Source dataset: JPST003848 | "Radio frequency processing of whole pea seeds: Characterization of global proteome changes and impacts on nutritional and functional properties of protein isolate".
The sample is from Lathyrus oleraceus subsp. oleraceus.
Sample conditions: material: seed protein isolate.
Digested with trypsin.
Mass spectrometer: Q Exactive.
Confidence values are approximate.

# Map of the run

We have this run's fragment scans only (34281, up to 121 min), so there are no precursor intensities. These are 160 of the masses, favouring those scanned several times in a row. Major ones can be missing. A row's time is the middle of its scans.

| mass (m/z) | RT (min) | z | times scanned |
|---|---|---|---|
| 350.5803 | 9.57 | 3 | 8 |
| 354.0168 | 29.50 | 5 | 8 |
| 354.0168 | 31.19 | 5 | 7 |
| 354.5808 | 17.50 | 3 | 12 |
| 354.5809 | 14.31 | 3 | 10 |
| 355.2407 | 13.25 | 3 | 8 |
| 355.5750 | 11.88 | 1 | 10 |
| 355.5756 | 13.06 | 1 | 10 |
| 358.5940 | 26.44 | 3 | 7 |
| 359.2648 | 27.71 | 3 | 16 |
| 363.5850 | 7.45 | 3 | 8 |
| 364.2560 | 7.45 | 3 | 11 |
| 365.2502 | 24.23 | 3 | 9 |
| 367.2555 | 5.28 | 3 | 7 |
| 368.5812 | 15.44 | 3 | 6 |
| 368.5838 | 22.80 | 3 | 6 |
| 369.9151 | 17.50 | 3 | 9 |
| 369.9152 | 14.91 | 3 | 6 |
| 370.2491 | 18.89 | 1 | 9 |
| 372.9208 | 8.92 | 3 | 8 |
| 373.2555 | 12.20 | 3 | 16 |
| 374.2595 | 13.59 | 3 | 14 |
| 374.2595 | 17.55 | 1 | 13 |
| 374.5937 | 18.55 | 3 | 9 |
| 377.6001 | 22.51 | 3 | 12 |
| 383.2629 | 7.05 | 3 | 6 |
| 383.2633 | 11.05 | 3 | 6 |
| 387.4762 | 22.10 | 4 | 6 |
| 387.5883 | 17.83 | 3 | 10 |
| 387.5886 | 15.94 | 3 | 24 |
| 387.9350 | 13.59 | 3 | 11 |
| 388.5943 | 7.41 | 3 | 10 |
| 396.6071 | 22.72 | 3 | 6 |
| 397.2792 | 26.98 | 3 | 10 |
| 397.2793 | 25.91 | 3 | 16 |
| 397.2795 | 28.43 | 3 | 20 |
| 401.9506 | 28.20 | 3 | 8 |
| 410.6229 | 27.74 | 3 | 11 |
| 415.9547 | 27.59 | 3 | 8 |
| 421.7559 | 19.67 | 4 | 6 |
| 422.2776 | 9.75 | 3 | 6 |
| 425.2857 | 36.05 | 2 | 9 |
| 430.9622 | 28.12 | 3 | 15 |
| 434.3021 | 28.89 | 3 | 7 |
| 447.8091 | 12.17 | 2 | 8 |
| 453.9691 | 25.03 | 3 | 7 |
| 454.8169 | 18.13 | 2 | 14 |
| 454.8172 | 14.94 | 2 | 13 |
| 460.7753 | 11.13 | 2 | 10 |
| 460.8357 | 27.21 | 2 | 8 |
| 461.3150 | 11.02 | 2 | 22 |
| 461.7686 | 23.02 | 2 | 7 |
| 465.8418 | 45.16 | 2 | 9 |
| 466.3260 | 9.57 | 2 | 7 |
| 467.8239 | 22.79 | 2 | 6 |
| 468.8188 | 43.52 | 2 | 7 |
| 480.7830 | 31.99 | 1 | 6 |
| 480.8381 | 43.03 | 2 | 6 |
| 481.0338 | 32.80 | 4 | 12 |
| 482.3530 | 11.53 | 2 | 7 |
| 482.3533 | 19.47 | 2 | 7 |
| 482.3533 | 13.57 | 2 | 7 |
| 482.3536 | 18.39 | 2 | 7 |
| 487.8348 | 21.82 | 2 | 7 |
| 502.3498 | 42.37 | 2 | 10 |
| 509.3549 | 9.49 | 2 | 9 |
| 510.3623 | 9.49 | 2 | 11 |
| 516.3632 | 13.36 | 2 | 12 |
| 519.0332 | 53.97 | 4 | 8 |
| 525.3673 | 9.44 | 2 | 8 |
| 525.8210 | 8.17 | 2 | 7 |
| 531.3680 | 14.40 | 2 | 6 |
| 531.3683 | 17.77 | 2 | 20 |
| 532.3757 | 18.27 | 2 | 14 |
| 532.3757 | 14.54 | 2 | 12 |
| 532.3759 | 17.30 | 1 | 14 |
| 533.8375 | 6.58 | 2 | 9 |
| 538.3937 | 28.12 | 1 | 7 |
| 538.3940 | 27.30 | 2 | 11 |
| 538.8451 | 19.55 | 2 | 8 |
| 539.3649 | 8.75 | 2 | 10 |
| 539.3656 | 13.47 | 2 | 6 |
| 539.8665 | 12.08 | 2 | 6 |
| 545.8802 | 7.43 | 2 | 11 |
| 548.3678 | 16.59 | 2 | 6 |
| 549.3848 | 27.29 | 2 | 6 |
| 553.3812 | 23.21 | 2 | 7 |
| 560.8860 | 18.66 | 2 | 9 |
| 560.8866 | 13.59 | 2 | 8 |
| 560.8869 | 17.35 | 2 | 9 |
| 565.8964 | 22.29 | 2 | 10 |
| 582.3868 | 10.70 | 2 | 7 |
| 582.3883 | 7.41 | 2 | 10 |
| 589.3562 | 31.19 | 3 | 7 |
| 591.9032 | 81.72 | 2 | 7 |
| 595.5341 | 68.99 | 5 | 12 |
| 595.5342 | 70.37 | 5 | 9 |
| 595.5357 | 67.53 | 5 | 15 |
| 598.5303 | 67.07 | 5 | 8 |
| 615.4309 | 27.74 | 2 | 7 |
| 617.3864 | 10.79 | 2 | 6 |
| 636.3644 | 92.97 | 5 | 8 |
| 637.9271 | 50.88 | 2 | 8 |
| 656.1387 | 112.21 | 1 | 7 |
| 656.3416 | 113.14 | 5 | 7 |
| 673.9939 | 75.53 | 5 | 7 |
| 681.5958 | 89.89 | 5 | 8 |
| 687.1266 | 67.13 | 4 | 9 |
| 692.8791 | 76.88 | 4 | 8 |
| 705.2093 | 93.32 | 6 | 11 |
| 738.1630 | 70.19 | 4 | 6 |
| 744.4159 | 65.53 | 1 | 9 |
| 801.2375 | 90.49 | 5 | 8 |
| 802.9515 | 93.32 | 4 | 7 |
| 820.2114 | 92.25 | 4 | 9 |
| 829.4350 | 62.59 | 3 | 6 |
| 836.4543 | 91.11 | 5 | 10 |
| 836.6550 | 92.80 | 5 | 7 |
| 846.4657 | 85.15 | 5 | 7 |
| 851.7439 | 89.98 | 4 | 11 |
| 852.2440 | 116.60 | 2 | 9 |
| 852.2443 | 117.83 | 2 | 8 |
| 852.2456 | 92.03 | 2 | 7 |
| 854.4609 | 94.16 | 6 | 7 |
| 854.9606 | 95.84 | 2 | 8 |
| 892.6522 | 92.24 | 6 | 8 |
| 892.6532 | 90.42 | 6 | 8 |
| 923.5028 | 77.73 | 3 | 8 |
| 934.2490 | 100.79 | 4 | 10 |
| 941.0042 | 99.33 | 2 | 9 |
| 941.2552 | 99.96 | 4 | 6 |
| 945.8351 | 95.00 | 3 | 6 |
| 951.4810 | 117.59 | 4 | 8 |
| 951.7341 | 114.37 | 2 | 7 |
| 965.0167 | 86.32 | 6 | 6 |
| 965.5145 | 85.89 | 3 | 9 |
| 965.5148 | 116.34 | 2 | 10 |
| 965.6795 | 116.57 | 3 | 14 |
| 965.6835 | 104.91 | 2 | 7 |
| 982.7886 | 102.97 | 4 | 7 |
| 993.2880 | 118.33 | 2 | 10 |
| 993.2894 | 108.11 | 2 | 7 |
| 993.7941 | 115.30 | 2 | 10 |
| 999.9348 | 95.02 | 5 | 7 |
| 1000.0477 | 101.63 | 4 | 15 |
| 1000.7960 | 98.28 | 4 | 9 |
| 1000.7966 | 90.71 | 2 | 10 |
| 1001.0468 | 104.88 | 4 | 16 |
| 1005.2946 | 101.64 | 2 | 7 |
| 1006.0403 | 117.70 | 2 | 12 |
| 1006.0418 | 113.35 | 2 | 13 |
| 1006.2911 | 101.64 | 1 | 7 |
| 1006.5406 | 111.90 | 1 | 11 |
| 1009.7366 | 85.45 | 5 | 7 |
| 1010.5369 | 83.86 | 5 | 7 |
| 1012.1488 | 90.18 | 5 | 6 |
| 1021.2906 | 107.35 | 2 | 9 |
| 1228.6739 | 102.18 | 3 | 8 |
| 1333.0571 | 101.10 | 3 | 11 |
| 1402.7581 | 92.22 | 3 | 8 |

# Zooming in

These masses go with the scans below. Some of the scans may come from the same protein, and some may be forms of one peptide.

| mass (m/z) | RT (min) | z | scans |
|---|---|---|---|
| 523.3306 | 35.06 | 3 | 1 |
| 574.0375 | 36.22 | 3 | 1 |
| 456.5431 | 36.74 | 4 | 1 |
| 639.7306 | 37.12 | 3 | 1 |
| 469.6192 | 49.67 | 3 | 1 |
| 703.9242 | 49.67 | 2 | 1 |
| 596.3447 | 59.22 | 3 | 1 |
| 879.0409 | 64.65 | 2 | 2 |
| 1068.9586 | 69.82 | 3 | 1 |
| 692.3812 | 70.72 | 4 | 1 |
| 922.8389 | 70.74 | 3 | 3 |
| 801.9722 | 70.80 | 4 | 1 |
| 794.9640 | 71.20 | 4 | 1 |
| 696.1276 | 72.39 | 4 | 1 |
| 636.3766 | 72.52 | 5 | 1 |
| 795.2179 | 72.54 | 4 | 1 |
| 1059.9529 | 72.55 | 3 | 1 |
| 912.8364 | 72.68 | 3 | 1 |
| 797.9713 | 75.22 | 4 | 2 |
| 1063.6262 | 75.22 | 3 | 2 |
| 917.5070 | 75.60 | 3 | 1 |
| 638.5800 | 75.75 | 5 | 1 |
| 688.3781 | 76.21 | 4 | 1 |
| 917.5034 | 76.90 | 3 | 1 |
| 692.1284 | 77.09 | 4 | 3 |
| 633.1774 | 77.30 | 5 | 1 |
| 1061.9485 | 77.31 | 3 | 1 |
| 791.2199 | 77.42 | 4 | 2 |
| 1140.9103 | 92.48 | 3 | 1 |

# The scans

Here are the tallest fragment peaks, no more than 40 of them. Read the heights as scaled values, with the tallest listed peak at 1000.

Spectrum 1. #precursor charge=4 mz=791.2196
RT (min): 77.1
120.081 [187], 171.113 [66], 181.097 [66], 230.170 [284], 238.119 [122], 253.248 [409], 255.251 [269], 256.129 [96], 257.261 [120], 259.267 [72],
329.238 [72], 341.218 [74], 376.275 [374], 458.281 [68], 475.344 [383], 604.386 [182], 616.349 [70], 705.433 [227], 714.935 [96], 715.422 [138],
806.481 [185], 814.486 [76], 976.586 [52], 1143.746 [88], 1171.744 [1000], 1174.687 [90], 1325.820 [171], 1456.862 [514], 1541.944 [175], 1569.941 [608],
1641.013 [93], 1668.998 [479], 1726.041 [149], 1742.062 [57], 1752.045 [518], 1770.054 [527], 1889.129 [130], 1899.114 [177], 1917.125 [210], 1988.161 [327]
Annotation:
  376.275 y1
  475.344 y2
  604.386 y3
  705.433 y4
  806.481 y5
  976.586 y7
  1174.687 y9
  329.238 b1
  458.281 b2
  616.349 b4
  715.422 b5
  814.486 b6
  1171.744 b7
  1325.820 b9
  1456.862 b10
  1569.941 b11
  1668.998 b12
  1770.054 b13
  1917.125 b14
  1988.161 b15
  1752.045 b13-H2O
  1899.114 b14-H2O
  1143.746 a7
  1541.944 a11
  1641.013 a12
  1742.062 a13
  1889.129 a14
  171.113 internal-GL
  238.119 internal-PTG-H2O
  256.129 internal-PTG
  120.081 imm F
  230.170 intact tag
Putative peptide: (+229.16)-VETGVVK(+229.16)PGMLVTFAPTGLTTEVK(+229.16)
Probability: 0.99

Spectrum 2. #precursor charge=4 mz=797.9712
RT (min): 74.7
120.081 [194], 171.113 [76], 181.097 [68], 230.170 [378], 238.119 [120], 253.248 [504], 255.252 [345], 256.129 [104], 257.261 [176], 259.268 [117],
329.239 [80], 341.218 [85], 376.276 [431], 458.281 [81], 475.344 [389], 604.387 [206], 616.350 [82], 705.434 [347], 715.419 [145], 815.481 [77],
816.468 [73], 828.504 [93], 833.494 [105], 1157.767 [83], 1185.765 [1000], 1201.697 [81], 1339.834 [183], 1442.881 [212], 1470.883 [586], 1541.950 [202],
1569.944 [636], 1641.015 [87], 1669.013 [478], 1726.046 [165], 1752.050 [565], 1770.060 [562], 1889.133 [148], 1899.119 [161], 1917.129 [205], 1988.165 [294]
Annotation:
  376.276 y1
  475.344 y2
  604.387 y3
  705.434 y4
  833.494 y5
  1201.697 y9
  329.239 b1
  458.281 b2
  616.350 b4
  715.419 b5
  828.504 b6
  1185.765 b7
  1339.834 b9
  1470.883 b10
  1569.944 b11
  1669.013 b12
  1770.060 b13
  1917.129 b14
  1988.165 b15
  815.481 y5-H2O
  816.468 y5-NH3
  1752.050 b13-H2O
  1899.119 b14-H2O
  1157.767 a7
  1442.881 a10
  1541.950 a11
  1641.015 a12
  1889.133 a14
  171.113 internal-GL
  238.119 internal-PTG-H2O
  256.129 internal-PTG
  120.081 imm F
  230.170 intact tag
Putative peptide: (+229.16)-VETGVIK(+229.16)PGMVVTFAPTGLQTEVK(+229.16)
Probability: 0.99

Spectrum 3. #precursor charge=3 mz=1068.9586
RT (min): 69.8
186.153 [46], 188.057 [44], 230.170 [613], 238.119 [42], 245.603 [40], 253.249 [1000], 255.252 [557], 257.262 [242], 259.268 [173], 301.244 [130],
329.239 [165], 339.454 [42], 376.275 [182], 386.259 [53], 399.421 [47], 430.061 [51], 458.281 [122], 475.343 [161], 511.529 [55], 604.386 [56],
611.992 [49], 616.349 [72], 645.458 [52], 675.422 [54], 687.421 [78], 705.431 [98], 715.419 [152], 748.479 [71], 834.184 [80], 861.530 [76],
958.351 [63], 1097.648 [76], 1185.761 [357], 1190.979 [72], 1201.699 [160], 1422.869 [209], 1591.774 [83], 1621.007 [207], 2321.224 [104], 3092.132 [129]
Compared with scan 2, this peptide measures about 16.00 Da heavier. Shared peaks include scan 2's b4, b5, b7, y1, y2, y3, y4 and y9.
Annotation:
  376.275 y1
  475.343 y2
  604.386 y3
  705.431 y4
  1201.699 y9
  329.239 b1
  458.281 b2
  616.349 b4
  715.419 b5
  1185.761 b7
  687.421 y4-H2O
  1422.869 b10-CH4SO
  1621.007 b12-CH4SO
  301.244 a1
  230.170 intact tag
Putative peptide: (+229.16)-VETGVIK(+229.16)PGM(+15.99)VVTFAPTGLQTEVK(+229.16)
Probability: 0.90

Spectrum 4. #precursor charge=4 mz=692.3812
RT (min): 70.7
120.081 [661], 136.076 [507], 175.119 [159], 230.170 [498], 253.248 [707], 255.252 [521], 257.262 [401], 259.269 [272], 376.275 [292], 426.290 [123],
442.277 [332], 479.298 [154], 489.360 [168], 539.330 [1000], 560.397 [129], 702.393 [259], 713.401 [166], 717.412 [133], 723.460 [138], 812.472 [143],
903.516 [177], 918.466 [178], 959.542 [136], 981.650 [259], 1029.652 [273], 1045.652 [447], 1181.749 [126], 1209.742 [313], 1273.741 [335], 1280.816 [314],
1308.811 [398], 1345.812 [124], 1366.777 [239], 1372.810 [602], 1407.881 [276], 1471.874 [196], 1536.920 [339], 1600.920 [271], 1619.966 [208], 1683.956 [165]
Annotation:
  175.119 y1
  442.277 y4
  539.330 y5
  702.393 y6
  918.466 y8
  1045.652 b5
  1273.741 b7
  1372.810 b8
  1471.874 b9
  1600.920 b10
  426.290 b2-CH4SO
  981.650 b5-CH4SO
  1209.742 b7-CH4SO
  1308.811 b8-CH4SO
  1407.881 b9-CH4SO
  1536.920 b10-CH4SO
  1683.956 b11-H2O
  120.081 imm F
  136.076 imm Y
  230.170 intact tag
Putative peptide: (+229.16)-M(+15.99)IPTK(+229.16)PMVVETFSEYPPLGR
Probability: 0.55
Next best: (+229.16)-MIPTK(+229.16)PM(+15.99)VVETFSEYPPLGR (confidence 0.45)

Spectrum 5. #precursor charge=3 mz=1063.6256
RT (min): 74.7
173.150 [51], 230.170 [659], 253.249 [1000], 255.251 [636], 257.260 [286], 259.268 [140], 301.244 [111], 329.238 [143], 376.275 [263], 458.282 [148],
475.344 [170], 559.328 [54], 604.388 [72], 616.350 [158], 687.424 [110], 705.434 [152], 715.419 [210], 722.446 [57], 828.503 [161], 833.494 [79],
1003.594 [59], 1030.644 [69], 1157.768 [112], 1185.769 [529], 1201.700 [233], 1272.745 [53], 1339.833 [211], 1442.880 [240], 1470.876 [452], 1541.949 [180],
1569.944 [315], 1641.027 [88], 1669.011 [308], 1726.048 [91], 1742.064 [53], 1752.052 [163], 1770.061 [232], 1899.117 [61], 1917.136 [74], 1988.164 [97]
The same neutral mass as scan 2, at another charge and at about the same time. Shared peaks include that scan's b14, b15, y1, y2, y3, y4, y5 and y9.
Annotation:
  376.275 y1
  475.344 y2
  604.388 y3
  705.434 y4
  833.494 y5
  1003.594 y7
  1201.700 y9
  1272.745 y10
  329.238 b1
  458.282 b2
  559.328 b3
  616.350 b4
  715.419 b5
  828.503 b6
  1185.769 b7
  1339.833 b9
  1470.876 b10
  1569.944 b11
  1669.011 b12
  1770.061 b13
  1917.136 b14
  1988.164 b15
  687.424 y4-H2O
  1752.052 b13-H2O
  1899.117 b14-H2O
  301.244 a1
  1157.768 a7
  1442.880 a10
  1541.949 a11
  1641.027 a12
  1742.064 a13
  230.170 intact tag
Putative peptide: (+229.16)-VETGVIK(+229.16)PGMVVTFAPTGLQTEVK(+229.16)
Probability: 0.99

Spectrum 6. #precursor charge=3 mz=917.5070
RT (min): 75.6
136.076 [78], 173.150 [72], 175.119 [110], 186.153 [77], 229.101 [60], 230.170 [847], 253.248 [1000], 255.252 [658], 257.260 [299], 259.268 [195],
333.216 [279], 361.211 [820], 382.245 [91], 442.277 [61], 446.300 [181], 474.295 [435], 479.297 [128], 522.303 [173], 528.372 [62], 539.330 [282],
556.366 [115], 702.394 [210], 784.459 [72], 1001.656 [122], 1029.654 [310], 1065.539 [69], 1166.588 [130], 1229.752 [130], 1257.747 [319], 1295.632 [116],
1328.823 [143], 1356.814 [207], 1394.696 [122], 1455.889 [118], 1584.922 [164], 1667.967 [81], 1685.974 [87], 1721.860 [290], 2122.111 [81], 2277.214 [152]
Annotation:
  175.119 y1
  442.277 y4
  539.330 y5
  702.394 y6
  1065.539 y9
  1166.588 y10
  1295.632 y11
  1394.696 y12
  1721.860 y15
  2277.214 y18
  361.211 b1
  474.295 b2
  1029.654 b5
  1257.747 b7
  1356.814 b8
  1455.889 b9
  1584.922 b10
  1685.974 b11
  522.303 y5-NH3
  784.459 b10-NH3^2+
  1667.967 b11-H2O
  333.216 a1
  446.300 a2
  1001.656 a5
  1229.752 a7
  1328.823 a8
  229.101 internal-PM
  556.366 internal-PTK(+229.16)
  136.076 imm Y
  230.170 intact tag
Putative peptide: (+229.16)-MIPTK(+229.16)PMVVETFSEYPPLGR
Probability: 0.99

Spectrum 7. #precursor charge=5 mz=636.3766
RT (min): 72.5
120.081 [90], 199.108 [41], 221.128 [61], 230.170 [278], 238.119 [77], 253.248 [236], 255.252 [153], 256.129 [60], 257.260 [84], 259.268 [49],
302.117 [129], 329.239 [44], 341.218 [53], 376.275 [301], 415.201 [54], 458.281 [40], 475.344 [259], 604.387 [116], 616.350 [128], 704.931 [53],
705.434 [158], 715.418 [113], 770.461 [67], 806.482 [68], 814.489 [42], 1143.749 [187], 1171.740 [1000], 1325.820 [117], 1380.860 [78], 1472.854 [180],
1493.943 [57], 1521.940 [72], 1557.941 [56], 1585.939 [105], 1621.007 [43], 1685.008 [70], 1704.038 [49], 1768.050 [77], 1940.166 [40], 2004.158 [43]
Relative to scan 1, the neutral mass is about 16.00 Da heavier. Shared peaks include that scan's b6, b7, b9, y1, y2, y3, y4 and y5. Moved by the same mass: that scan's b10 to 1472.854, b11 to 1585.939, b12 to 1685.008, b15 to 2004.158.
Annotation:
  376.275 y1
  475.344 y2
  604.387 y3
  705.434 y4
  806.482 y5
  329.239 b1
  458.281 b2
  616.350 b4
  715.418 b5
  814.489 b6
  1171.740 b7
  1325.820 b9
  1472.854 b10
  1585.939 b11
  1685.008 b12
  2004.158 b15
  1521.940 b11-CH4SO
  1621.007 b12-CH4SO
  1768.050 b13-H2O
  1940.166 b15-CH4SO
  1143.749 a7
  1557.941 a11
  199.108 internal-PT
  238.119 internal-PTG-H2O
  256.129 internal-PTG
  302.117 internal-PGM(+15.99)
  415.201 internal-PGM(+15.99)L
  120.081 imm F
  230.170 intact tag
Putative peptide: (+229.16)-VETGVVK(+229.16)PGM(+15.99)LVTFAPTGLTTEVK(+229.16)
Probability: 0.99

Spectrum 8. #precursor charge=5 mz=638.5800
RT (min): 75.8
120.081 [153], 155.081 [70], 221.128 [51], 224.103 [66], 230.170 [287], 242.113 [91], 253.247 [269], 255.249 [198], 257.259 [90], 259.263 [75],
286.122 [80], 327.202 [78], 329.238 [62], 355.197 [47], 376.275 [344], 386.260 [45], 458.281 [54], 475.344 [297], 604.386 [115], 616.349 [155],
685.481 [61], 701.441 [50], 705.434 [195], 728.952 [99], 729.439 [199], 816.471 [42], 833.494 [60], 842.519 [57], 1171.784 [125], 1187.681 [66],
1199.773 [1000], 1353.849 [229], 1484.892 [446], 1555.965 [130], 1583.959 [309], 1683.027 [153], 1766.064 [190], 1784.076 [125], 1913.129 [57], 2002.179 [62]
Annotation:
  376.275 y1
  475.344 y2
  604.386 y3
  705.434 y4
  833.494 y5
  1187.681 y9
  329.238 b1
  458.281 b2
  616.349 b4
  729.439 b5
  842.519 b6
  1199.773 b7
  1353.849 b9
  1484.892 b10
  1583.959 b11
  1683.027 b12
  1784.076 b13
  2002.179 b15
  816.471 y5-NH3
  1766.064 b13-H2O
  1913.129 b14-H2O
  701.441 a5
  1171.784 a7
  1555.965 a11
  155.081 internal-PG
  224.103 internal-PSG-H2O
  242.113 internal-PSG
  286.122 internal-PGM
  355.197 internal-PSGL
  120.081 imm F
  230.170 intact tag
Putative peptide: (+229.16)-VETGIIK(+229.16)PGMVVTFAPSGLQTEVK(+229.16)
Probability: 0.99

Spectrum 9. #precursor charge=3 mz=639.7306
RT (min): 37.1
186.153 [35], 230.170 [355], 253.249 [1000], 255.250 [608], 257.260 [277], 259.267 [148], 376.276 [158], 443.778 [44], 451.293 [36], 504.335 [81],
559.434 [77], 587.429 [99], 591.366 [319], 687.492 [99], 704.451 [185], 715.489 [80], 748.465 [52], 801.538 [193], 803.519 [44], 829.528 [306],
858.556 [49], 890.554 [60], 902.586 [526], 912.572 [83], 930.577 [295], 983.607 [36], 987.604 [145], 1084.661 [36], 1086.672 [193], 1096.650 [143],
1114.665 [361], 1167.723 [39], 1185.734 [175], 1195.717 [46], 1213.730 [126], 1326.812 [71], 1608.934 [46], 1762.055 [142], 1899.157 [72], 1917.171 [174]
Annotation:
  376.276 y1
  504.335 y2
  591.366 y3
  704.451 y4
  803.519 y5
  890.554 y6
  987.604 y7
  587.429 b1
  715.489 b2
  829.528 b3
  930.577 b4
  1114.665 b6
  1213.730 b7
  1326.812 b8
  912.572 b4-H2O
  1096.650 b6-H2O
  1195.717 b7-H2O
  559.434 a1
  687.492 a2
  801.538 a3
  902.586 a4
  1086.672 a6
  1185.734 a7
  1917.171 precursor
  230.170 intact tag
Putative peptide: (+229.16)-K(+229.16)QNTPSVLSQK(+229.16)
Probability: 0.99

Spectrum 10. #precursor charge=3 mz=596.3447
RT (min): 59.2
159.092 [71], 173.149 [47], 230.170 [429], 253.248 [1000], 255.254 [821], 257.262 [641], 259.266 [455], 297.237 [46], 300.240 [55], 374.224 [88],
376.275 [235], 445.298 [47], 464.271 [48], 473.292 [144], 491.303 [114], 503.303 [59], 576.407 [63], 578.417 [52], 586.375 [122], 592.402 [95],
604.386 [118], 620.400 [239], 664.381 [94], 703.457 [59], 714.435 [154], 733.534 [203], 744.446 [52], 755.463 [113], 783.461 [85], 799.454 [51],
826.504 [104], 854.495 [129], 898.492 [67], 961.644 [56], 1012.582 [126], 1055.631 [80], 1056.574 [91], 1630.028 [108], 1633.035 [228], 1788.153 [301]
Annotation:
  376.275 y1
  491.303 y2
  604.386 y3
  703.457 y4
  464.271 b2
  664.381 b3
  898.492 b5
  473.292 y2-H2O
  586.375 y3-H2O
  159.092 imm W
  230.170 intact tag
Putative peptide: (+229.16)-SFK(+72.02)YAWVLDK(+229.16)
Probability: 0.75

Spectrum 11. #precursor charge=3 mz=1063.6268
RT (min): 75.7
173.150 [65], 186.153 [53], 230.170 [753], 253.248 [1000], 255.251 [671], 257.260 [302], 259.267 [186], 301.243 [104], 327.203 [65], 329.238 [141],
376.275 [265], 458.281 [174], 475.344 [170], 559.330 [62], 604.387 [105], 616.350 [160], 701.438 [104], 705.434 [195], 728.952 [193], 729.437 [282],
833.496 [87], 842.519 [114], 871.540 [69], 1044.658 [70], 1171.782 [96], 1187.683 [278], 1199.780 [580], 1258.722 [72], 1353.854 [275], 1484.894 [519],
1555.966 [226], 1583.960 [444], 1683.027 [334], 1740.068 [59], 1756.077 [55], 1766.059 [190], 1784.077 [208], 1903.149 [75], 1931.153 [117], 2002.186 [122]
Same neutral mass as scan 8, in a different charge state and at about the same time. Recurring here: scan 8's b13, b15, y1, y2, y3, y4, y5 and y9.
Annotation:
  376.275 y1
  475.344 y2
  604.387 y3
  705.434 y4
  833.496 y5
  1187.683 y9
  1258.722 y10
  329.238 b1
  458.281 b2
  559.330 b3
  616.350 b4
  729.437 b5
  842.519 b6
  1199.780 b7
  1353.854 b9
  1484.894 b10
  1583.960 b11
  1683.027 b12
  1784.077 b13
  1931.153 b14
  2002.186 b15
  1766.059 b13-H2O
  301.243 a1
  701.438 a5
  1171.782 a7
  1555.966 a11
  1756.077 a13
  1903.149 a14
  230.170 intact tag
Putative peptide: (+229.16)-VETGIIK(+229.16)PGMVVTFAPSGLQTEVK(+229.16)
Probability: 0.99

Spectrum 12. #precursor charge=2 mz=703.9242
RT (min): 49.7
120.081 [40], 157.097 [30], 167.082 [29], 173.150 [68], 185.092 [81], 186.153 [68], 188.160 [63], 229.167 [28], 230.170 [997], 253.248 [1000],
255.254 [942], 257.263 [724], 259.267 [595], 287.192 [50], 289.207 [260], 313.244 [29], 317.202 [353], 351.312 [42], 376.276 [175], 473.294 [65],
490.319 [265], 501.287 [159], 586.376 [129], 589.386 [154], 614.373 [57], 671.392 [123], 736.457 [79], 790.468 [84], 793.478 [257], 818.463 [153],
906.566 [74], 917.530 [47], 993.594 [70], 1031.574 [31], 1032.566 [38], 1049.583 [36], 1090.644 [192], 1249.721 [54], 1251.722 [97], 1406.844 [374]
Annotation:
  376.276 y1
  490.319 y2
  589.386 y3
  736.457 y4
  793.478 y5
  906.566 y6
  993.594 y7
  1090.644 y8
  317.202 b1
  501.287 b3
  614.373 b4
  671.392 b5
  818.463 b6
  917.530 b7
  1031.574 b8
  289.207 a1
  473.294 a3
  586.376 a4
  790.468 a6
  1406.844 precursor
  120.081 imm F
  230.170 intact tag
Putative peptide: (+229.16)-SPSIGFVNK(+229.16)
Probability: 0.99

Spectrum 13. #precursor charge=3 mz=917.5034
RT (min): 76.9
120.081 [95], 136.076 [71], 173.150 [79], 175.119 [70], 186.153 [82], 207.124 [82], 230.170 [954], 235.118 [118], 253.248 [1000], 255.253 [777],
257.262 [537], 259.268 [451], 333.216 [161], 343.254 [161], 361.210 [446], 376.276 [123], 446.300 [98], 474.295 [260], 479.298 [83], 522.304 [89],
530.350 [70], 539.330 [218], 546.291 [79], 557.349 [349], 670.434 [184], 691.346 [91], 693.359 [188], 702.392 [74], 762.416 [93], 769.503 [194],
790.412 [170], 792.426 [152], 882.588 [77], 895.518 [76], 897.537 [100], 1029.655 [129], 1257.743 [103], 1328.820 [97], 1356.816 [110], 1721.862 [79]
Same precursor as scan 6. Shared peaks include scan 6's b2, b5, b7, b8, y1, y5, y6 and y15.
Annotation:
  175.119 y1
  539.330 y5
  702.392 y6
  1721.862 y15
  361.210 b1
  474.295 b2
  1029.655 b5
  1257.743 b7
  1356.816 b8
  522.304 y5-NH3
  333.216 a1
  446.300 a2
  1328.820 a8
  120.081 imm F
  136.076 imm Y
  230.170 intact tag
Putative peptide: (+229.16)-MIPTK(+229.16)PMVVETFSEYPPLGR
Probability: 0.90

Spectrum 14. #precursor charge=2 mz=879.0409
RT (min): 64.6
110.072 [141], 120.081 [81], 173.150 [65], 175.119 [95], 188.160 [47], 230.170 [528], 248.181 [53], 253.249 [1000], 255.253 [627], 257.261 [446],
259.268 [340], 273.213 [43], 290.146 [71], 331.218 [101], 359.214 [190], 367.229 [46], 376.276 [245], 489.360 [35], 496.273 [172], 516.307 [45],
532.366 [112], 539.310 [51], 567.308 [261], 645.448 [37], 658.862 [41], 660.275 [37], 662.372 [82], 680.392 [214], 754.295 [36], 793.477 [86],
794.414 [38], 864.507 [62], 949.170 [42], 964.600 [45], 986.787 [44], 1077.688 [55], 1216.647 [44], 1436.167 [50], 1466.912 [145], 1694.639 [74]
Annotation:
  376.276 y1
  532.366 y3
  645.448 y4
  964.600 y7
  1077.688 y8
  359.214 b1
  496.273 b2
  567.308 b3
  680.392 b4
  793.477 b5
  864.507 b6
  331.218 a1
  539.310 a3
  110.072 imm H
  120.081 imm F
  230.170 intact tag
Putative peptide: (+229.16)-EHALLAFTLGVK(+229.16)
Probability: 0.99

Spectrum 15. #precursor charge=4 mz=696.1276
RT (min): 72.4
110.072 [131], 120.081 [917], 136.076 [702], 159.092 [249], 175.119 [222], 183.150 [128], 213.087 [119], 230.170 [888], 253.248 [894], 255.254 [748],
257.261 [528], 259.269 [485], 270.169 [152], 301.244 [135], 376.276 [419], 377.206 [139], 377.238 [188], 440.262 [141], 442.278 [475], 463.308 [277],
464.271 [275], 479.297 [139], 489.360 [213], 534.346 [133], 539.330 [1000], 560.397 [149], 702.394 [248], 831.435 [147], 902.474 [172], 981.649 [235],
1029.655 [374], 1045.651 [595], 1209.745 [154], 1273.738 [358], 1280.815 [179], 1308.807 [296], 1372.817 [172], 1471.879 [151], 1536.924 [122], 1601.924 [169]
Annotation:
  175.119 y1
  442.278 y4
  539.330 y5
  270.169 y5^2+
  702.394 y6
  377.206 b1
  1045.651 b5
  981.649 b5-CH4SO
  120.081 imm F
  136.076 imm Y
  230.170 intact tag
Putative peptide: (+229.16)-M(+15.99)IPTK(+229.16)PM(+15.99)VVETFSQYPPLGR
Probability: 0.90

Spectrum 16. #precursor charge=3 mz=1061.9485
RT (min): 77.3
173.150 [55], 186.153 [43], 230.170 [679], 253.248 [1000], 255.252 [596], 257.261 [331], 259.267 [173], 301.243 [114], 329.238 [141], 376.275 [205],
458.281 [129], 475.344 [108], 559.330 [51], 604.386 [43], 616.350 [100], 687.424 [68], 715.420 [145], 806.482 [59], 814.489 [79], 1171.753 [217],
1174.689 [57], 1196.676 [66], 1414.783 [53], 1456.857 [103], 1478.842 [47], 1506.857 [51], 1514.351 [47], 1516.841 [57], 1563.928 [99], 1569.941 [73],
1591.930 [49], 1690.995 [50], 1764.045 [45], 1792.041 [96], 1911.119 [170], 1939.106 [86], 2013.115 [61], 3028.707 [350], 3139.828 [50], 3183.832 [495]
Annotation: -
Putative peptide: no peptide assigned

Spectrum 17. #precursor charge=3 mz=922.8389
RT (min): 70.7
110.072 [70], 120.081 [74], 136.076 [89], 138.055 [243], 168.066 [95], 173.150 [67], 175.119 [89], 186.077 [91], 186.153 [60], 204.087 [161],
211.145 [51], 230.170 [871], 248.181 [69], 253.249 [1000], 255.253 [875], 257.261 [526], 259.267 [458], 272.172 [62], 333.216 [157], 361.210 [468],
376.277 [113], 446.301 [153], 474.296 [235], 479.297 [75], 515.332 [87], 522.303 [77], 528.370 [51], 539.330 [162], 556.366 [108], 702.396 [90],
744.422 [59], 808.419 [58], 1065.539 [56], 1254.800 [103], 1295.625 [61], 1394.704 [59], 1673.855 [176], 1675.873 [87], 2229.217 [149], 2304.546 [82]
Compared with scan 6, this peptide measures about 16.00 Da heavier. The peaks in common include scan 6's b1, b2, y1, y5, y6, y9, y11 and y12.
Annotation:
  175.119 y1
  539.330 y5
  702.396 y6
  1065.539 y9
  1295.625 y11
  1394.704 y12
  361.210 b1
  474.296 b2
  515.332 b5^2+
  522.303 y5-NH3
  1673.855 y15-CH4SO
  2229.217 y18-CH4SO
  333.216 a1
  446.301 a2
  556.366 internal-PTK(+229.16)
  120.081 imm F
  136.076 imm Y
  230.170 intact tag
Putative peptide: (+229.16)-MIPTK(+229.16)PM(+15.99)VVETFSEYPPLGR
Probability: 0.90

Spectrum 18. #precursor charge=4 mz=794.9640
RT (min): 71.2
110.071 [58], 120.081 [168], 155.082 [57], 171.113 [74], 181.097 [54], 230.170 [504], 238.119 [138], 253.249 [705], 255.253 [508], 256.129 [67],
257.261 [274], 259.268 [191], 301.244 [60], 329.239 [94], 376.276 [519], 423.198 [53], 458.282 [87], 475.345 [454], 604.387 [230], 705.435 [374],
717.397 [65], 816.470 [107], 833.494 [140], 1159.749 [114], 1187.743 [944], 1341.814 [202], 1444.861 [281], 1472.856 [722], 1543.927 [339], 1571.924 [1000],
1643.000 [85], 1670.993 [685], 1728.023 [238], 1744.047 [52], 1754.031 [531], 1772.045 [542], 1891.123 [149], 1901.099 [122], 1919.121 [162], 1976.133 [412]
Annotation:
  376.276 y1
  475.345 y2
  604.387 y3
  705.435 y4
  833.494 y5
  329.239 b1
  458.282 b2
  717.397 b5
  1187.743 b7
  1341.814 b9
  1472.856 b10
  1571.924 b11
  1670.993 b12
  1772.045 b13
  1919.121 b14
  1976.133 b15
  816.470 y5-NH3
  1754.031 b13-H2O
  1901.099 b14-H2O
  301.244 a1
  1159.749 a7
  1444.861 a10
  1543.927 a11
  1643.000 a12
  1744.047 a13
  1891.123 a14
  155.082 internal-PG
  171.113 internal-GL
  238.119 internal-GPT-H2O
  256.129 internal-GPT
  120.081 imm F
  230.170 intact tag
Putative peptide: (+229.16)-VETGTIK(+229.16)PGMVVTFGPTGLQTEVK(+229.16)
Probability: 0.99

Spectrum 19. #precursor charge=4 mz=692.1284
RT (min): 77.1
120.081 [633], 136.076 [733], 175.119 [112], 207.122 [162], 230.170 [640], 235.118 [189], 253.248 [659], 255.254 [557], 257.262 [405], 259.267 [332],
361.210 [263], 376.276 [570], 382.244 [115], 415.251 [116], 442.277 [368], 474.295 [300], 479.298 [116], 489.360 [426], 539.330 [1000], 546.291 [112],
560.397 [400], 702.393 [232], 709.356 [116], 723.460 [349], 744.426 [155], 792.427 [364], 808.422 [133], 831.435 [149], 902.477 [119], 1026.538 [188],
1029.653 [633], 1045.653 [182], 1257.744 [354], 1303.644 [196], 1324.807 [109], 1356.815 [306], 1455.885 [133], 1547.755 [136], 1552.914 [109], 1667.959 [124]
Against scan 15, the neutral mass is about 16.00 Da lighter. Recurring here: that scan's y1, y4, y5 and y6. Moved by the same mass: that scan's b1 to 361.210, b5 to 1029.653.
Annotation:
  175.119 y1
  442.277 y4
  539.330 y5
  702.393 y6
  361.210 b1
  474.295 b2
  1029.653 b5
  120.081 imm F
  136.076 imm Y
  230.170 intact tag
Putative peptide: (+229.16)-MIPTK(+229.16)PM(+15.99)VVETFSQYPPLGR
Probability: 0.70
Next best: (+229.16)-MIPTK(+229.16)P(+15.99)MVVETFSQYPPLGR (confidence 0.10); (+229.16)-MIP(+15.99)TK(+229.16)PMVVETFSQYPPLGR (confidence 0.05)

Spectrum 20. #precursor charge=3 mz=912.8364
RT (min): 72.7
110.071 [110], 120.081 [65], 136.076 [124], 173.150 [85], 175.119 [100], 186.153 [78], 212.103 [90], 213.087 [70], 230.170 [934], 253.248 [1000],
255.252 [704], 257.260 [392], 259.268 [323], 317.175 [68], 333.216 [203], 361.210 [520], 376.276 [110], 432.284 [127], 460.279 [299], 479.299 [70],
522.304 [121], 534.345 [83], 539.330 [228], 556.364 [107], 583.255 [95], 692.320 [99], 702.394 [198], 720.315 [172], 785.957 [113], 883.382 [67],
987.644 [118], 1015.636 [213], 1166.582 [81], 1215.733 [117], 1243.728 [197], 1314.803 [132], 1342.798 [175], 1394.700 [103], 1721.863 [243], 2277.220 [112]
Annotation:
  175.119 y1
  539.330 y5
  702.394 y6
  1166.582 y10
  1394.700 y12
  1721.863 y15
  2277.220 y18
  361.210 b1
  460.279 b2
  1015.636 b5
  1243.728 b7
  1342.798 b8
  785.957 b10^2+
  522.304 y5-NH3
  333.216 a1
  432.284 a2
  987.644 a5
  1215.733 a7
  1314.803 a8
  556.364 internal-PTK(+229.16)
  120.081 imm F
  136.076 imm Y
  230.170 intact tag
Putative peptide: (+229.16)-MVPTK(+229.16)PMVVETFSEYPPLGR
Probability: 0.90

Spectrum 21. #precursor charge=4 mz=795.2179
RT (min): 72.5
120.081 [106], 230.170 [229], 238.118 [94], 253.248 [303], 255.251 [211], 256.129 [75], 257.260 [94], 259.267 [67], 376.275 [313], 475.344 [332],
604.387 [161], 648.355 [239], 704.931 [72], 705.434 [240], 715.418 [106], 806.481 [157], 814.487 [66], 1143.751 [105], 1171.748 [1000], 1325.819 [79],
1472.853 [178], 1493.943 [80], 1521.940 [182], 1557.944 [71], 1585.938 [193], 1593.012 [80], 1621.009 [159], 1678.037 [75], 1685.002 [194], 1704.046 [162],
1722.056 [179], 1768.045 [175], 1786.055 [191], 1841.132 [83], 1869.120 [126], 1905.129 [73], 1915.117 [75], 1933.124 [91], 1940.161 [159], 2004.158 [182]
The same neutral mass as scan 7, in a different charge state and at about the same time. Recurring here: scan 7's b11, b12, b15, y1, y2, y3, y4 and y5.
Annotation:
  376.275 y1
  475.344 y2
  604.387 y3
  705.434 y4
  806.481 y5
  715.418 b5
  814.487 b6
  1171.748 b7
  1325.819 b9
  1472.853 b10
  1585.938 b11
  1685.002 b12
  1786.055 b13
  1933.124 b14
  2004.158 b15
  1521.940 b11-CH4SO
  1621.009 b12-CH4SO
  1722.056 b13-CH4SO
  1768.045 b13-H2O
  1869.120 b14-CH4SO
  1915.117 b14-H2O
  1940.161 b15-CH4SO
  1143.751 a7
  1557.944 a11
  1905.129 a14
  238.118 internal-PTG-H2O
  256.129 internal-PTG
  120.081 imm F
  230.170 intact tag
Putative peptide: (+229.16)-VETGVVK(+229.16)PGM(+15.99)LVTFAPTGLTTEVK(+229.16)
Probability: 0.99

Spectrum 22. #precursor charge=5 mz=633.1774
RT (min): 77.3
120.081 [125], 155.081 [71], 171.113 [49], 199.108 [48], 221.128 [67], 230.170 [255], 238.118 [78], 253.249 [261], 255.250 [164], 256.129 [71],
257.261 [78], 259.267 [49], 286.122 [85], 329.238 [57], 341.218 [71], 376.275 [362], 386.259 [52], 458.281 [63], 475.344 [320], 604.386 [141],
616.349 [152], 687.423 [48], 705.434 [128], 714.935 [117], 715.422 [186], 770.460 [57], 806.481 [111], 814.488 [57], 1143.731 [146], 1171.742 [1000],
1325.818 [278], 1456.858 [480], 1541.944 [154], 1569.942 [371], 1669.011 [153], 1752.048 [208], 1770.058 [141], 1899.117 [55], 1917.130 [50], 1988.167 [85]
The same neutral mass as scan 1, in a different charge state and at about the same time. Shared peaks include that scan's b13, b14, b15, y1, y2, y3, y4 and y5.
Annotation:
  376.275 y1
  475.344 y2
  604.386 y3
  705.434 y4
  806.481 y5
  329.238 b1
  458.281 b2
  616.349 b4
  715.422 b5
  814.488 b6
  1171.742 b7
  1325.818 b9
  1456.858 b10
  1569.942 b11
  1669.011 b12
  1770.058 b13
  1917.130 b14
  1988.167 b15
  687.423 y4-H2O
  1752.048 b13-H2O
  1899.117 b14-H2O
  1541.944 a11
  155.081 internal-PG
  171.113 internal-GL
  199.108 internal-PT
  238.118 internal-PTG-H2O
  256.129 internal-PTG
  286.122 internal-PGM
  120.081 imm F
  230.170 intact tag
Putative peptide: (+229.16)-VETGVVK(+229.16)PGMLVTFAPTGLTTEVK(+229.16)
Probability: 0.99

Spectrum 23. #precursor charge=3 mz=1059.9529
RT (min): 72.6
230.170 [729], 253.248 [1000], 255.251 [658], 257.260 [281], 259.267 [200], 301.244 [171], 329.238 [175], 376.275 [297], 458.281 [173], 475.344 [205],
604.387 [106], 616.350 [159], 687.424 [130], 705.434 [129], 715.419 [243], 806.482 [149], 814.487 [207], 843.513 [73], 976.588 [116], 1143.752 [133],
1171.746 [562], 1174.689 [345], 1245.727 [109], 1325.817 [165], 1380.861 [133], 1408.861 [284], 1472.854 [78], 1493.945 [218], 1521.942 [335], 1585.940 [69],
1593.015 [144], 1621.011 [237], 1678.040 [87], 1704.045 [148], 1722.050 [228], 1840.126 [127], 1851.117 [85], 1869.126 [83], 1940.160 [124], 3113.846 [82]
The same neutral mass as scan 21, at another charge and at about the same time. The peaks in common include that scan's b9, b10, b11, y1, y2, y3, y4 and y5.
Annotation:
  376.275 y1
  475.344 y2
  604.387 y3
  705.434 y4
  806.482 y5
  976.588 y7
  1174.689 y9
  1245.727 y10
  329.238 b1
  458.281 b2
  616.350 b4
  715.419 b5
  814.487 b6
  1171.746 b7
  1325.817 b9
  1472.854 b10
  1585.940 b11
  687.424 y4-H2O
  1408.861 b10-CH4SO
  1521.942 b11-CH4SO
  1621.011 b12-CH4SO
  1722.050 b13-CH4SO
  1869.126 b14-CH4SO
  1940.160 b15-CH4SO
  301.244 a1
  1143.752 a7
  230.170 intact tag
Putative peptide: (+229.16)-VETGVVK(+229.16)PGM(+15.99)LVTFAPTGLTTEVK(+229.16)
Probability: 0.99

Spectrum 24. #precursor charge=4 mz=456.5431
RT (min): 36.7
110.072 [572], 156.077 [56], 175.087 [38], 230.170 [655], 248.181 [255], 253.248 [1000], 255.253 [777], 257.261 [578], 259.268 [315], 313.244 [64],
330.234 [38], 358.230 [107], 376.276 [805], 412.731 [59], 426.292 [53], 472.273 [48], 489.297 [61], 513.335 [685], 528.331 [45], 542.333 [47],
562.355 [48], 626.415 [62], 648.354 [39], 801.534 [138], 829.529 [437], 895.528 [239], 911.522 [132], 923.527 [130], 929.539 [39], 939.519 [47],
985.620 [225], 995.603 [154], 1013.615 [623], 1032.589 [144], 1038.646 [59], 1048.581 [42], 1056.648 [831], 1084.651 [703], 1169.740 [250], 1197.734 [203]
Annotation:
  376.276 y1
  513.335 y2
  626.415 y3
  358.230 b1
  472.273 b2
  829.529 b3
  1013.615 b5
  1084.651 b6
  1197.734 b7
  995.603 b5-H2O
  330.234 a1
  801.534 a3
  985.620 a5
  1169.740 a7
  110.072 imm H
  230.170 intact tag
Putative peptide: (+229.16)-QNK(+229.16)PSALLHK(+229.16)
Probability: 0.99

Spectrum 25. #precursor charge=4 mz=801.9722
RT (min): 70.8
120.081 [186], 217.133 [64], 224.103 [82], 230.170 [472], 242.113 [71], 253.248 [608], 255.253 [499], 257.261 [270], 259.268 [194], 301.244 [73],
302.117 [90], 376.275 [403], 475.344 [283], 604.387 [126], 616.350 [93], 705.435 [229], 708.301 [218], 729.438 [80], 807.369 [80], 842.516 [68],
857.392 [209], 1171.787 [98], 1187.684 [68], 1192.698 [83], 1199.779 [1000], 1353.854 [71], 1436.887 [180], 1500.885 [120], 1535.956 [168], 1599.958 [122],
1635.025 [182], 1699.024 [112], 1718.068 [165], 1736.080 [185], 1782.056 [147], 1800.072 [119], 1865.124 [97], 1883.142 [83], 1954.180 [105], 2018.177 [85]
Against scan 8, the neutral mass is about 16.00 Da heavier. Recurring here: scan 8's b6, b7, b9, y1, y2, y3, y4 and y9. Shifted by that mass: that scan's b10 to 1500.885, b11 to 1599.958, b12 to 1699.024, b13 to 1800.072, b15 to 2018.177.
Annotation:
  376.275 y1
  475.344 y2
  604.387 y3
  705.435 y4
  1187.684 y9
  616.350 b4
  729.438 b5
  842.516 b6
  1199.779 b7
  1353.854 b9
  1500.885 b10
  1599.958 b11
  1699.024 b12
  1800.072 b13
  2018.177 b15
  1436.887 b10-CH4SO
  1535.956 b11-CH4SO
  1635.025 b12-CH4SO
  1736.080 b13-CH4SO
  1782.056 b13-H2O
  1883.142 b14-CH4SO
  1954.180 b15-CH4SO
  301.244 a1
  1171.787 a7
  224.103 internal-PSG-H2O
  242.113 internal-PSG
  302.117 internal-PGM(+15.99)
  120.081 imm F
  230.170 intact tag
Putative peptide: (+229.16)-VETGIIK(+229.16)PGM(+15.99)VVTFAPSGLQTEVK(+229.16)
Probability: 0.99

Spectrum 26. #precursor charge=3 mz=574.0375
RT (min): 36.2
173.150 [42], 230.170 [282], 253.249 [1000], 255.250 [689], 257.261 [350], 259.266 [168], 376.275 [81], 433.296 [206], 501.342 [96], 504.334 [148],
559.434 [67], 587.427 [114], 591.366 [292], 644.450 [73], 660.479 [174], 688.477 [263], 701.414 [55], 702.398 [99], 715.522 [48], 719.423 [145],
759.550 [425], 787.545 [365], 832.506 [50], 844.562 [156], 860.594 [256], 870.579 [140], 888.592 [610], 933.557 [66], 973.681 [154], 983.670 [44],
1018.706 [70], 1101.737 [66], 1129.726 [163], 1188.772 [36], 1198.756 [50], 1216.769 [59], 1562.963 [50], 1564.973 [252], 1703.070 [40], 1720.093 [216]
Annotation:
  376.275 y1
  433.296 y2
  504.334 y3
  591.366 y4
  719.423 y5
  832.506 y6
  933.557 y7
  587.427 b1
  688.477 b2
  787.545 b3
  888.592 b4
  501.342 b5^2+
  1129.726 b6
  1216.769 b7
  701.414 y5-H2O
  702.398 y5-NH3
  870.579 b4-H2O
  983.670 b5-H2O
  1198.756 b7-H2O
  559.434 a1
  660.479 a2
  759.550 a3
  860.594 a4
  1101.737 a6
  1188.772 a7
  1720.093 precursor
  230.170 intact tag
Putative peptide: (+229.16)-K(+229.16)TVTIQSAGK(+229.16)
Probability: 0.99

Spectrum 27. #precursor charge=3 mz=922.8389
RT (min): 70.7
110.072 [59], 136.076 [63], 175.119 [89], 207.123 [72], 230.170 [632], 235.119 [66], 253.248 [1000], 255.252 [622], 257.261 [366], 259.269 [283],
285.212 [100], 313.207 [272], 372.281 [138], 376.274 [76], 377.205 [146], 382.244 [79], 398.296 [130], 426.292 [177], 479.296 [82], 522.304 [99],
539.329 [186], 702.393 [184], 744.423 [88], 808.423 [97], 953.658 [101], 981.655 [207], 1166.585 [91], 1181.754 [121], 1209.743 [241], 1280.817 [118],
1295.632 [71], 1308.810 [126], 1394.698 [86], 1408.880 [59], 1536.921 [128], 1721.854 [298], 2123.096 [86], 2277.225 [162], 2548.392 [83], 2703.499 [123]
Same precursor as scan 17 and at about the same time. A modification may sit on another residue here, which would move the fragments between the two sites. The peaks in common include scan 17's y1, y5, y6, y11 and y12.
Annotation:
  175.119 y1
  539.329 y5
  702.393 y6
  1166.585 y10
  1295.632 y11
  1394.698 y12
  1721.854 y15
  2277.225 y18
  377.205 b1
  522.304 y5-NH3
  426.292 b2-CH4SO
  981.655 b5-CH4SO
  1209.743 b7-CH4SO
  1308.810 b8-CH4SO
  1536.921 b10-CH4SO
  136.076 imm Y
  230.170 intact tag
Putative peptide: (+229.16)-M(+15.99)IPTK(+229.16)PMVVETFSEYPPLGR
Probability: 0.90

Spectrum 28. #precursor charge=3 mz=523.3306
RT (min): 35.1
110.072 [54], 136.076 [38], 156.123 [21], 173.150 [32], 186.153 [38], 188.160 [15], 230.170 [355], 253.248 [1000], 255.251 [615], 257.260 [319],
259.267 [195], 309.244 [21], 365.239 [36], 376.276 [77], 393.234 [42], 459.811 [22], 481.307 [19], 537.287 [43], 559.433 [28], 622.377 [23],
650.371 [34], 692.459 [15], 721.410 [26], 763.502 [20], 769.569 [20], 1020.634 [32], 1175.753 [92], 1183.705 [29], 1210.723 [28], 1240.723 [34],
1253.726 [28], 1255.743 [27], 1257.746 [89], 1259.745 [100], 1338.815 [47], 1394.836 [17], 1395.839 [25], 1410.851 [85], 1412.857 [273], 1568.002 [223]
Annotation:
  376.276 y1
  459.811 y4^2+
  1175.753 y7
  393.234 b1
  537.287 b3
  650.371 b4
  721.410 b5
  365.239 a1
  622.377 a4
  136.076 imm Y
  230.170 intact tag
Putative peptide: (+229.16)-YSGLANK(+229.16)K(+229.16)
Probability: 0.90

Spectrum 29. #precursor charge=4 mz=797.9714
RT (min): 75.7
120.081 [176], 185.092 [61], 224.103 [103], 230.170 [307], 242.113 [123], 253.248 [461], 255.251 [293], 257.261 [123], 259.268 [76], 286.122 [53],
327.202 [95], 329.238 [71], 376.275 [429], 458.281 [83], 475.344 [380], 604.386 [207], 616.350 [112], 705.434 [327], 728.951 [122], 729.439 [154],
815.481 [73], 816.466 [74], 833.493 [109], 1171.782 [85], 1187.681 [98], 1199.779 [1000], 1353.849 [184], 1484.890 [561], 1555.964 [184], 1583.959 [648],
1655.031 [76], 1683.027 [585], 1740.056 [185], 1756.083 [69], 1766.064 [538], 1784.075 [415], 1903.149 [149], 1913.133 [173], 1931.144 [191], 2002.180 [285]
Same neutral mass as scan 11, in a different charge state and at about the same time. The peaks in common include that scan's b14, b15, y1, y2, y3, y4, y5 and y9.
Annotation:
  376.275 y1
  475.344 y2
  604.386 y3
  705.434 y4
  833.493 y5
  1187.681 y9
  329.238 b1
  458.281 b2
  616.350 b4
  729.439 b5
  1199.779 b7
  1353.849 b9
  1484.890 b10
  1583.959 b11
  1683.027 b12
  1784.075 b13
  1931.144 b14
  2002.180 b15
  815.481 y5-H2O
  816.466 y5-NH3
  1766.064 b13-H2O
  1913.133 b14-H2O
  1171.782 a7
  1555.964 a11
  1655.031 a12
  1756.083 a13
  1903.149 a14
  185.092 internal-PS
  224.103 internal-PSG-H2O
  242.113 internal-PSG
  286.122 internal-PGM
  120.081 imm F
  230.170 intact tag
Putative peptide: (+229.16)-VETGIIK(+229.16)PGMVVTFAPSGLQTEVK(+229.16)
Probability: 0.99

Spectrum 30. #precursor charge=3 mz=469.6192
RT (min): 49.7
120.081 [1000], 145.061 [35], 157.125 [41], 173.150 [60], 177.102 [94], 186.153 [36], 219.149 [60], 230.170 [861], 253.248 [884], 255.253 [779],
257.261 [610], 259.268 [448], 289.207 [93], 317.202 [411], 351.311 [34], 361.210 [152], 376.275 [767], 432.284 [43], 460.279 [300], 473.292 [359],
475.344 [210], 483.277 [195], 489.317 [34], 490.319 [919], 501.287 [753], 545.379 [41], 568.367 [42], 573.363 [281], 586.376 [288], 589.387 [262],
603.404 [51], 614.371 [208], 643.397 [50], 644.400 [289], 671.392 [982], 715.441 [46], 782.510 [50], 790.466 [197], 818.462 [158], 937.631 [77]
The same neutral mass as scan 12, at another charge and at about the same time. The peaks in common include scan 12's b1, b3, b4, b5, b6, y1, y2 and y3.
Annotation:
  376.275 y1
  490.319 y2
  589.387 y3
  317.202 b1
  501.287 b3
  614.371 b4
  671.392 b5
  818.462 b6
  483.277 b3-H2O
  289.207 a1
  473.292 a3
  586.376 a4
  643.397 a5
  790.466 a6
  120.081 imm F
  230.170 intact tag
Putative peptide: (+229.16)-SPSIGFVNK(+229.16)
Probability: 0.99

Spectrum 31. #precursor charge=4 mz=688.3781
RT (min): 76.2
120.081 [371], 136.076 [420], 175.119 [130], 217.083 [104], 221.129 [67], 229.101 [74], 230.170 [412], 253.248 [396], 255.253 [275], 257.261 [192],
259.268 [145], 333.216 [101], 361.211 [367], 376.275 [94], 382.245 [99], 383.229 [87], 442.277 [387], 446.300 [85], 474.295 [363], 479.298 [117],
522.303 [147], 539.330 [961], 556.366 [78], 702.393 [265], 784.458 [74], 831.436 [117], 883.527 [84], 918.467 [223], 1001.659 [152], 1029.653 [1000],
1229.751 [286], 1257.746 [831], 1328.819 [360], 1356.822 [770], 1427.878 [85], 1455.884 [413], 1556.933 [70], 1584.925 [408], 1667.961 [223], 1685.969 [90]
The same neutral mass as scan 13, in a different charge state. The peaks in common include that scan's b1, b2, b5, b7, b8, y1, y5 and y6.
Annotation:
  175.119 y1
  442.277 y4
  539.330 y5
  702.393 y6
  831.436 y7
  918.467 y8
  361.211 b1
  474.295 b2
  1029.653 b5
  1257.746 b7
  1356.822 b8
  1455.884 b9
  1584.925 b10
  1685.969 b11
  522.303 y5-NH3
  784.458 b10-NH3^2+
  1667.961 b11-H2O
  333.216 a1
  446.300 a2
  1001.659 a5
  1229.751 a7
  1328.819 a8
  1556.933 a10
  217.083 internal-SE
  229.101 internal-PM
  556.366 internal-PTK(+229.16)
  883.527 internal-PTK(+229.16)PMV
  120.081 imm F
  136.076 imm Y
  230.170 intact tag
Putative peptide: (+229.16)-MIPTK(+229.16)PMVVETFSEYPPLGR
Probability: 0.90

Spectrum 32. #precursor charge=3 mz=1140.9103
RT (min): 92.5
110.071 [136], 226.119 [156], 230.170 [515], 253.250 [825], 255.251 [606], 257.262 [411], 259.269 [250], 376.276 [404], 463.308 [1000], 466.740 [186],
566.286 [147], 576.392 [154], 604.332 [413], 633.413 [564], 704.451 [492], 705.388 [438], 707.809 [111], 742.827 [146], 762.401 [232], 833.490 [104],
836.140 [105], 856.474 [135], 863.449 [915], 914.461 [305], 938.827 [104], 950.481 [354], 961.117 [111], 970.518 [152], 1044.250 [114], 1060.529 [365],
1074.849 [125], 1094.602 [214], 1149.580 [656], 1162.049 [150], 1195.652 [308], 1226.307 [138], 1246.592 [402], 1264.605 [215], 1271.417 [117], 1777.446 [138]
Annotation:
  376.276 y1
  463.308 y2
  576.392 y3
  633.413 y4
  704.451 y5
  833.490 y6
  1094.602 y9
  1195.652 y10
  604.332 b3
  762.401 b5
  863.449 b6
  950.481 b7
  1149.580 b9
  1264.605 b10
  1060.529 b8-H2O
  1246.592 b10-H2O
  230.170 intact tag
Putative peptide: [+229.1629]-NM[+15.9949]ITGTSQADC[+45.9877]AVLIIDSTTGGFEAGISK[+229.1629]
Probability: 0.90

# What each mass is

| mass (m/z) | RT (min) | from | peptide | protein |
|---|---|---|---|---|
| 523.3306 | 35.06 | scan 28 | (+229.16)-YSGLANK(+229.16)K(+229.16) | 60S ribosomal protein L28-2 (A0A9D5ANL3) |
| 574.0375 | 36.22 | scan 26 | (+229.16)-K(+229.16)TVTIQSAGK(+229.16) | 60S ribosomal protein L28-2 (A0A9D5ANL3) |
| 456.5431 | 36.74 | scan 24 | (+229.16)-QNK(+229.16)PSALLHK(+229.16) | 60S ribosomal protein L28-2 (A0A9D5ANL3) |
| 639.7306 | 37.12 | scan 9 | (+229.16)-K(+229.16)QNTPSVLSQK(+229.16) | a variant or close relative of 60S ribosomal protein L28-2 (A0A9D5ANL3) |
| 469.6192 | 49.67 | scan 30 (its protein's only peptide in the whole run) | (+229.16)-SPSIGFVNK(+229.16) | E2 ubiquitin-conjugating enzyme (A0A9D4XBA9) (rests on one peptide) |
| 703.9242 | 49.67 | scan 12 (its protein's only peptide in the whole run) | (+229.16)-SPSIGFVNK(+229.16) | E2 ubiquitin-conjugating enzyme (A0A9D4XBA9) (rests on one peptide) |
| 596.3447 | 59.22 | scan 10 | (+229.16)-SFK(+72.02)YAWVLDK(+229.16) (uncertain) | Elongation factor 1-alpha (A0A9D5BGT4), if the peptide is right |
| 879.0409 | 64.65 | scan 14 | (+229.16)-EHALLAFTLGVK(+229.16) | Elongation factor 1-alpha (A0A9D5BGT4) |
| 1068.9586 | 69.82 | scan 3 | (+229.16)-VETGVIK(+229.16)PGM(+15.99)VVTFAPTGLQTEVK(+229.16) | a variant or close relative of Elongation factor 1-alpha (A0A9D5BGT4) |
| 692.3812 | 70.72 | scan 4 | (+229.16)-M(+15.99)IPTK(+229.16)PMVVETFSEYPPLGR (site uncertain) | a variant or close relative of Elongation factor 1-alpha (A0A9D5BGT4) |
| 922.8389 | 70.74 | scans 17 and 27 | (+229.16)-M(+15.99)IPTK(+229.16)PMVVETFSEYPPLGR | a variant or close relative of Elongation factor 1-alpha (A0A9D5BGT4) |
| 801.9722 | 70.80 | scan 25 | (+229.16)-VETGIIK(+229.16)PGM(+15.99)VVTFAPSGLQTEVK(+229.16) | a variant or close relative of Elongation factor 1-alpha (A0A9D5BGT4) |
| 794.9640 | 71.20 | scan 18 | (+229.16)-VETGTIK(+229.16)PGMVVTFGPTGLQTEVK(+229.16) | a variant or close relative of Elongation factor 1-alpha (A0A9D5BGT4) |
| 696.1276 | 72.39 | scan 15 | (+229.16)-M(+15.99)IPTK(+229.16)PM(+15.99)VVETFSQYPPLGR | a variant or close relative of Elongation factor 1-alpha (A0A9D5BGT4) |
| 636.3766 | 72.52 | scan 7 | (+229.16)-VETGVVK(+229.16)PGM(+15.99)LVTFAPTGLTTEVK(+229.16) | Elongation factor 1-alpha (A0A9D5BGT4) |
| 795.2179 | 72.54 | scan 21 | (+229.16)-VETGVVK(+229.16)PGM(+15.99)LVTFAPTGLTTEVK(+229.16) | Elongation factor 1-alpha (A0A9D5BGT4) |
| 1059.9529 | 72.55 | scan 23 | (+229.16)-VETGVVK(+229.16)PGM(+15.99)LVTFAPTGLTTEVK(+229.16) | Elongation factor 1-alpha (A0A9D5BGT4) |
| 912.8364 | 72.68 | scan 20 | (+229.16)-MVPTK(+229.16)PMVVETFSEYPPLGR | a variant or close relative of Elongation factor 1-alpha (A0A9D5BGT4) |
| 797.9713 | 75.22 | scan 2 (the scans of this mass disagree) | (+229.16)-VETGVIK(+229.16)PGMVVTFAPTGLQTEVK(+229.16) | a variant or close relative of Elongation factor 1-alpha (A0A9D5BGT4) |
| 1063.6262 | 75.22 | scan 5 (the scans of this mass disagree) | (+229.16)-VETGVIK(+229.16)PGMVVTFAPTGLQTEVK(+229.16) | a variant or close relative of Elongation factor 1-alpha (A0A9D5BGT4) |
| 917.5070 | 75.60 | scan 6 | (+229.16)-MIPTK(+229.16)PMVVETFSEYPPLGR | a variant or close relative of Elongation factor 1-alpha (A0A9D5BGT4) |
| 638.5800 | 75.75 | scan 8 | (+229.16)-VETGIIK(+229.16)PGMVVTFAPSGLQTEVK(+229.16) | a variant or close relative of Elongation factor 1-alpha (A0A9D5BGT4) |
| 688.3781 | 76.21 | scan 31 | (+229.16)-MIPTK(+229.16)PMVVETFSEYPPLGR | a variant or close relative of Elongation factor 1-alpha (A0A9D5BGT4) |
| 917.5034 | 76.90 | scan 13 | (+229.16)-MIPTK(+229.16)PMVVETFSEYPPLGR | a variant or close relative of Elongation factor 1-alpha (A0A9D5BGT4) |
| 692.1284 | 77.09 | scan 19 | (+229.16)-MIPTK(+229.16)PM(+15.99)VVETFSQYPPLGR (site uncertain) | a variant or close relative of Elongation factor 1-alpha (A0A9D5BGT4) |
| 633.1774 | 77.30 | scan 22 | (+229.16)-VETGVVK(+229.16)PGMLVTFAPTGLTTEVK(+229.16) | Elongation factor 1-alpha (A0A9D5BGT4) |
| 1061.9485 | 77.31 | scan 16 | unassigned | - |
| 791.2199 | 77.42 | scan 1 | (+229.16)-VETGVVK(+229.16)PGMLVTFAPTGLTTEVK(+229.16) | Elongation factor 1-alpha (A0A9D5BGT4) |
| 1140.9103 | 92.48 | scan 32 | [+229.1629]-NM[+15.9949]ITGTSQADC[+45.9877]AVLIIDSTTGGFEAGISK[+229.1629] | Elongation factor 1-alpha (A0A9D5BGT4) |

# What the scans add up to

- Scans 1, 2, 3, 4, 5, 6, 7, 8, 11, 13, 14, 15, 17, 18, 19, 20, 21, 22, 23, 25, 27, 29, 31 and 32: 9 peptides of Elongation factor 1-alpha (KIW84_012118, A0A9D5BGT4) or of its close relatives. Scan 10 may belong here too.
- Scans 9, 24, 26 and 28: 4 peptides of 60S ribosomal protein L28-2 (KIW84_058102, A0A9D5ANL3) or of its close relatives.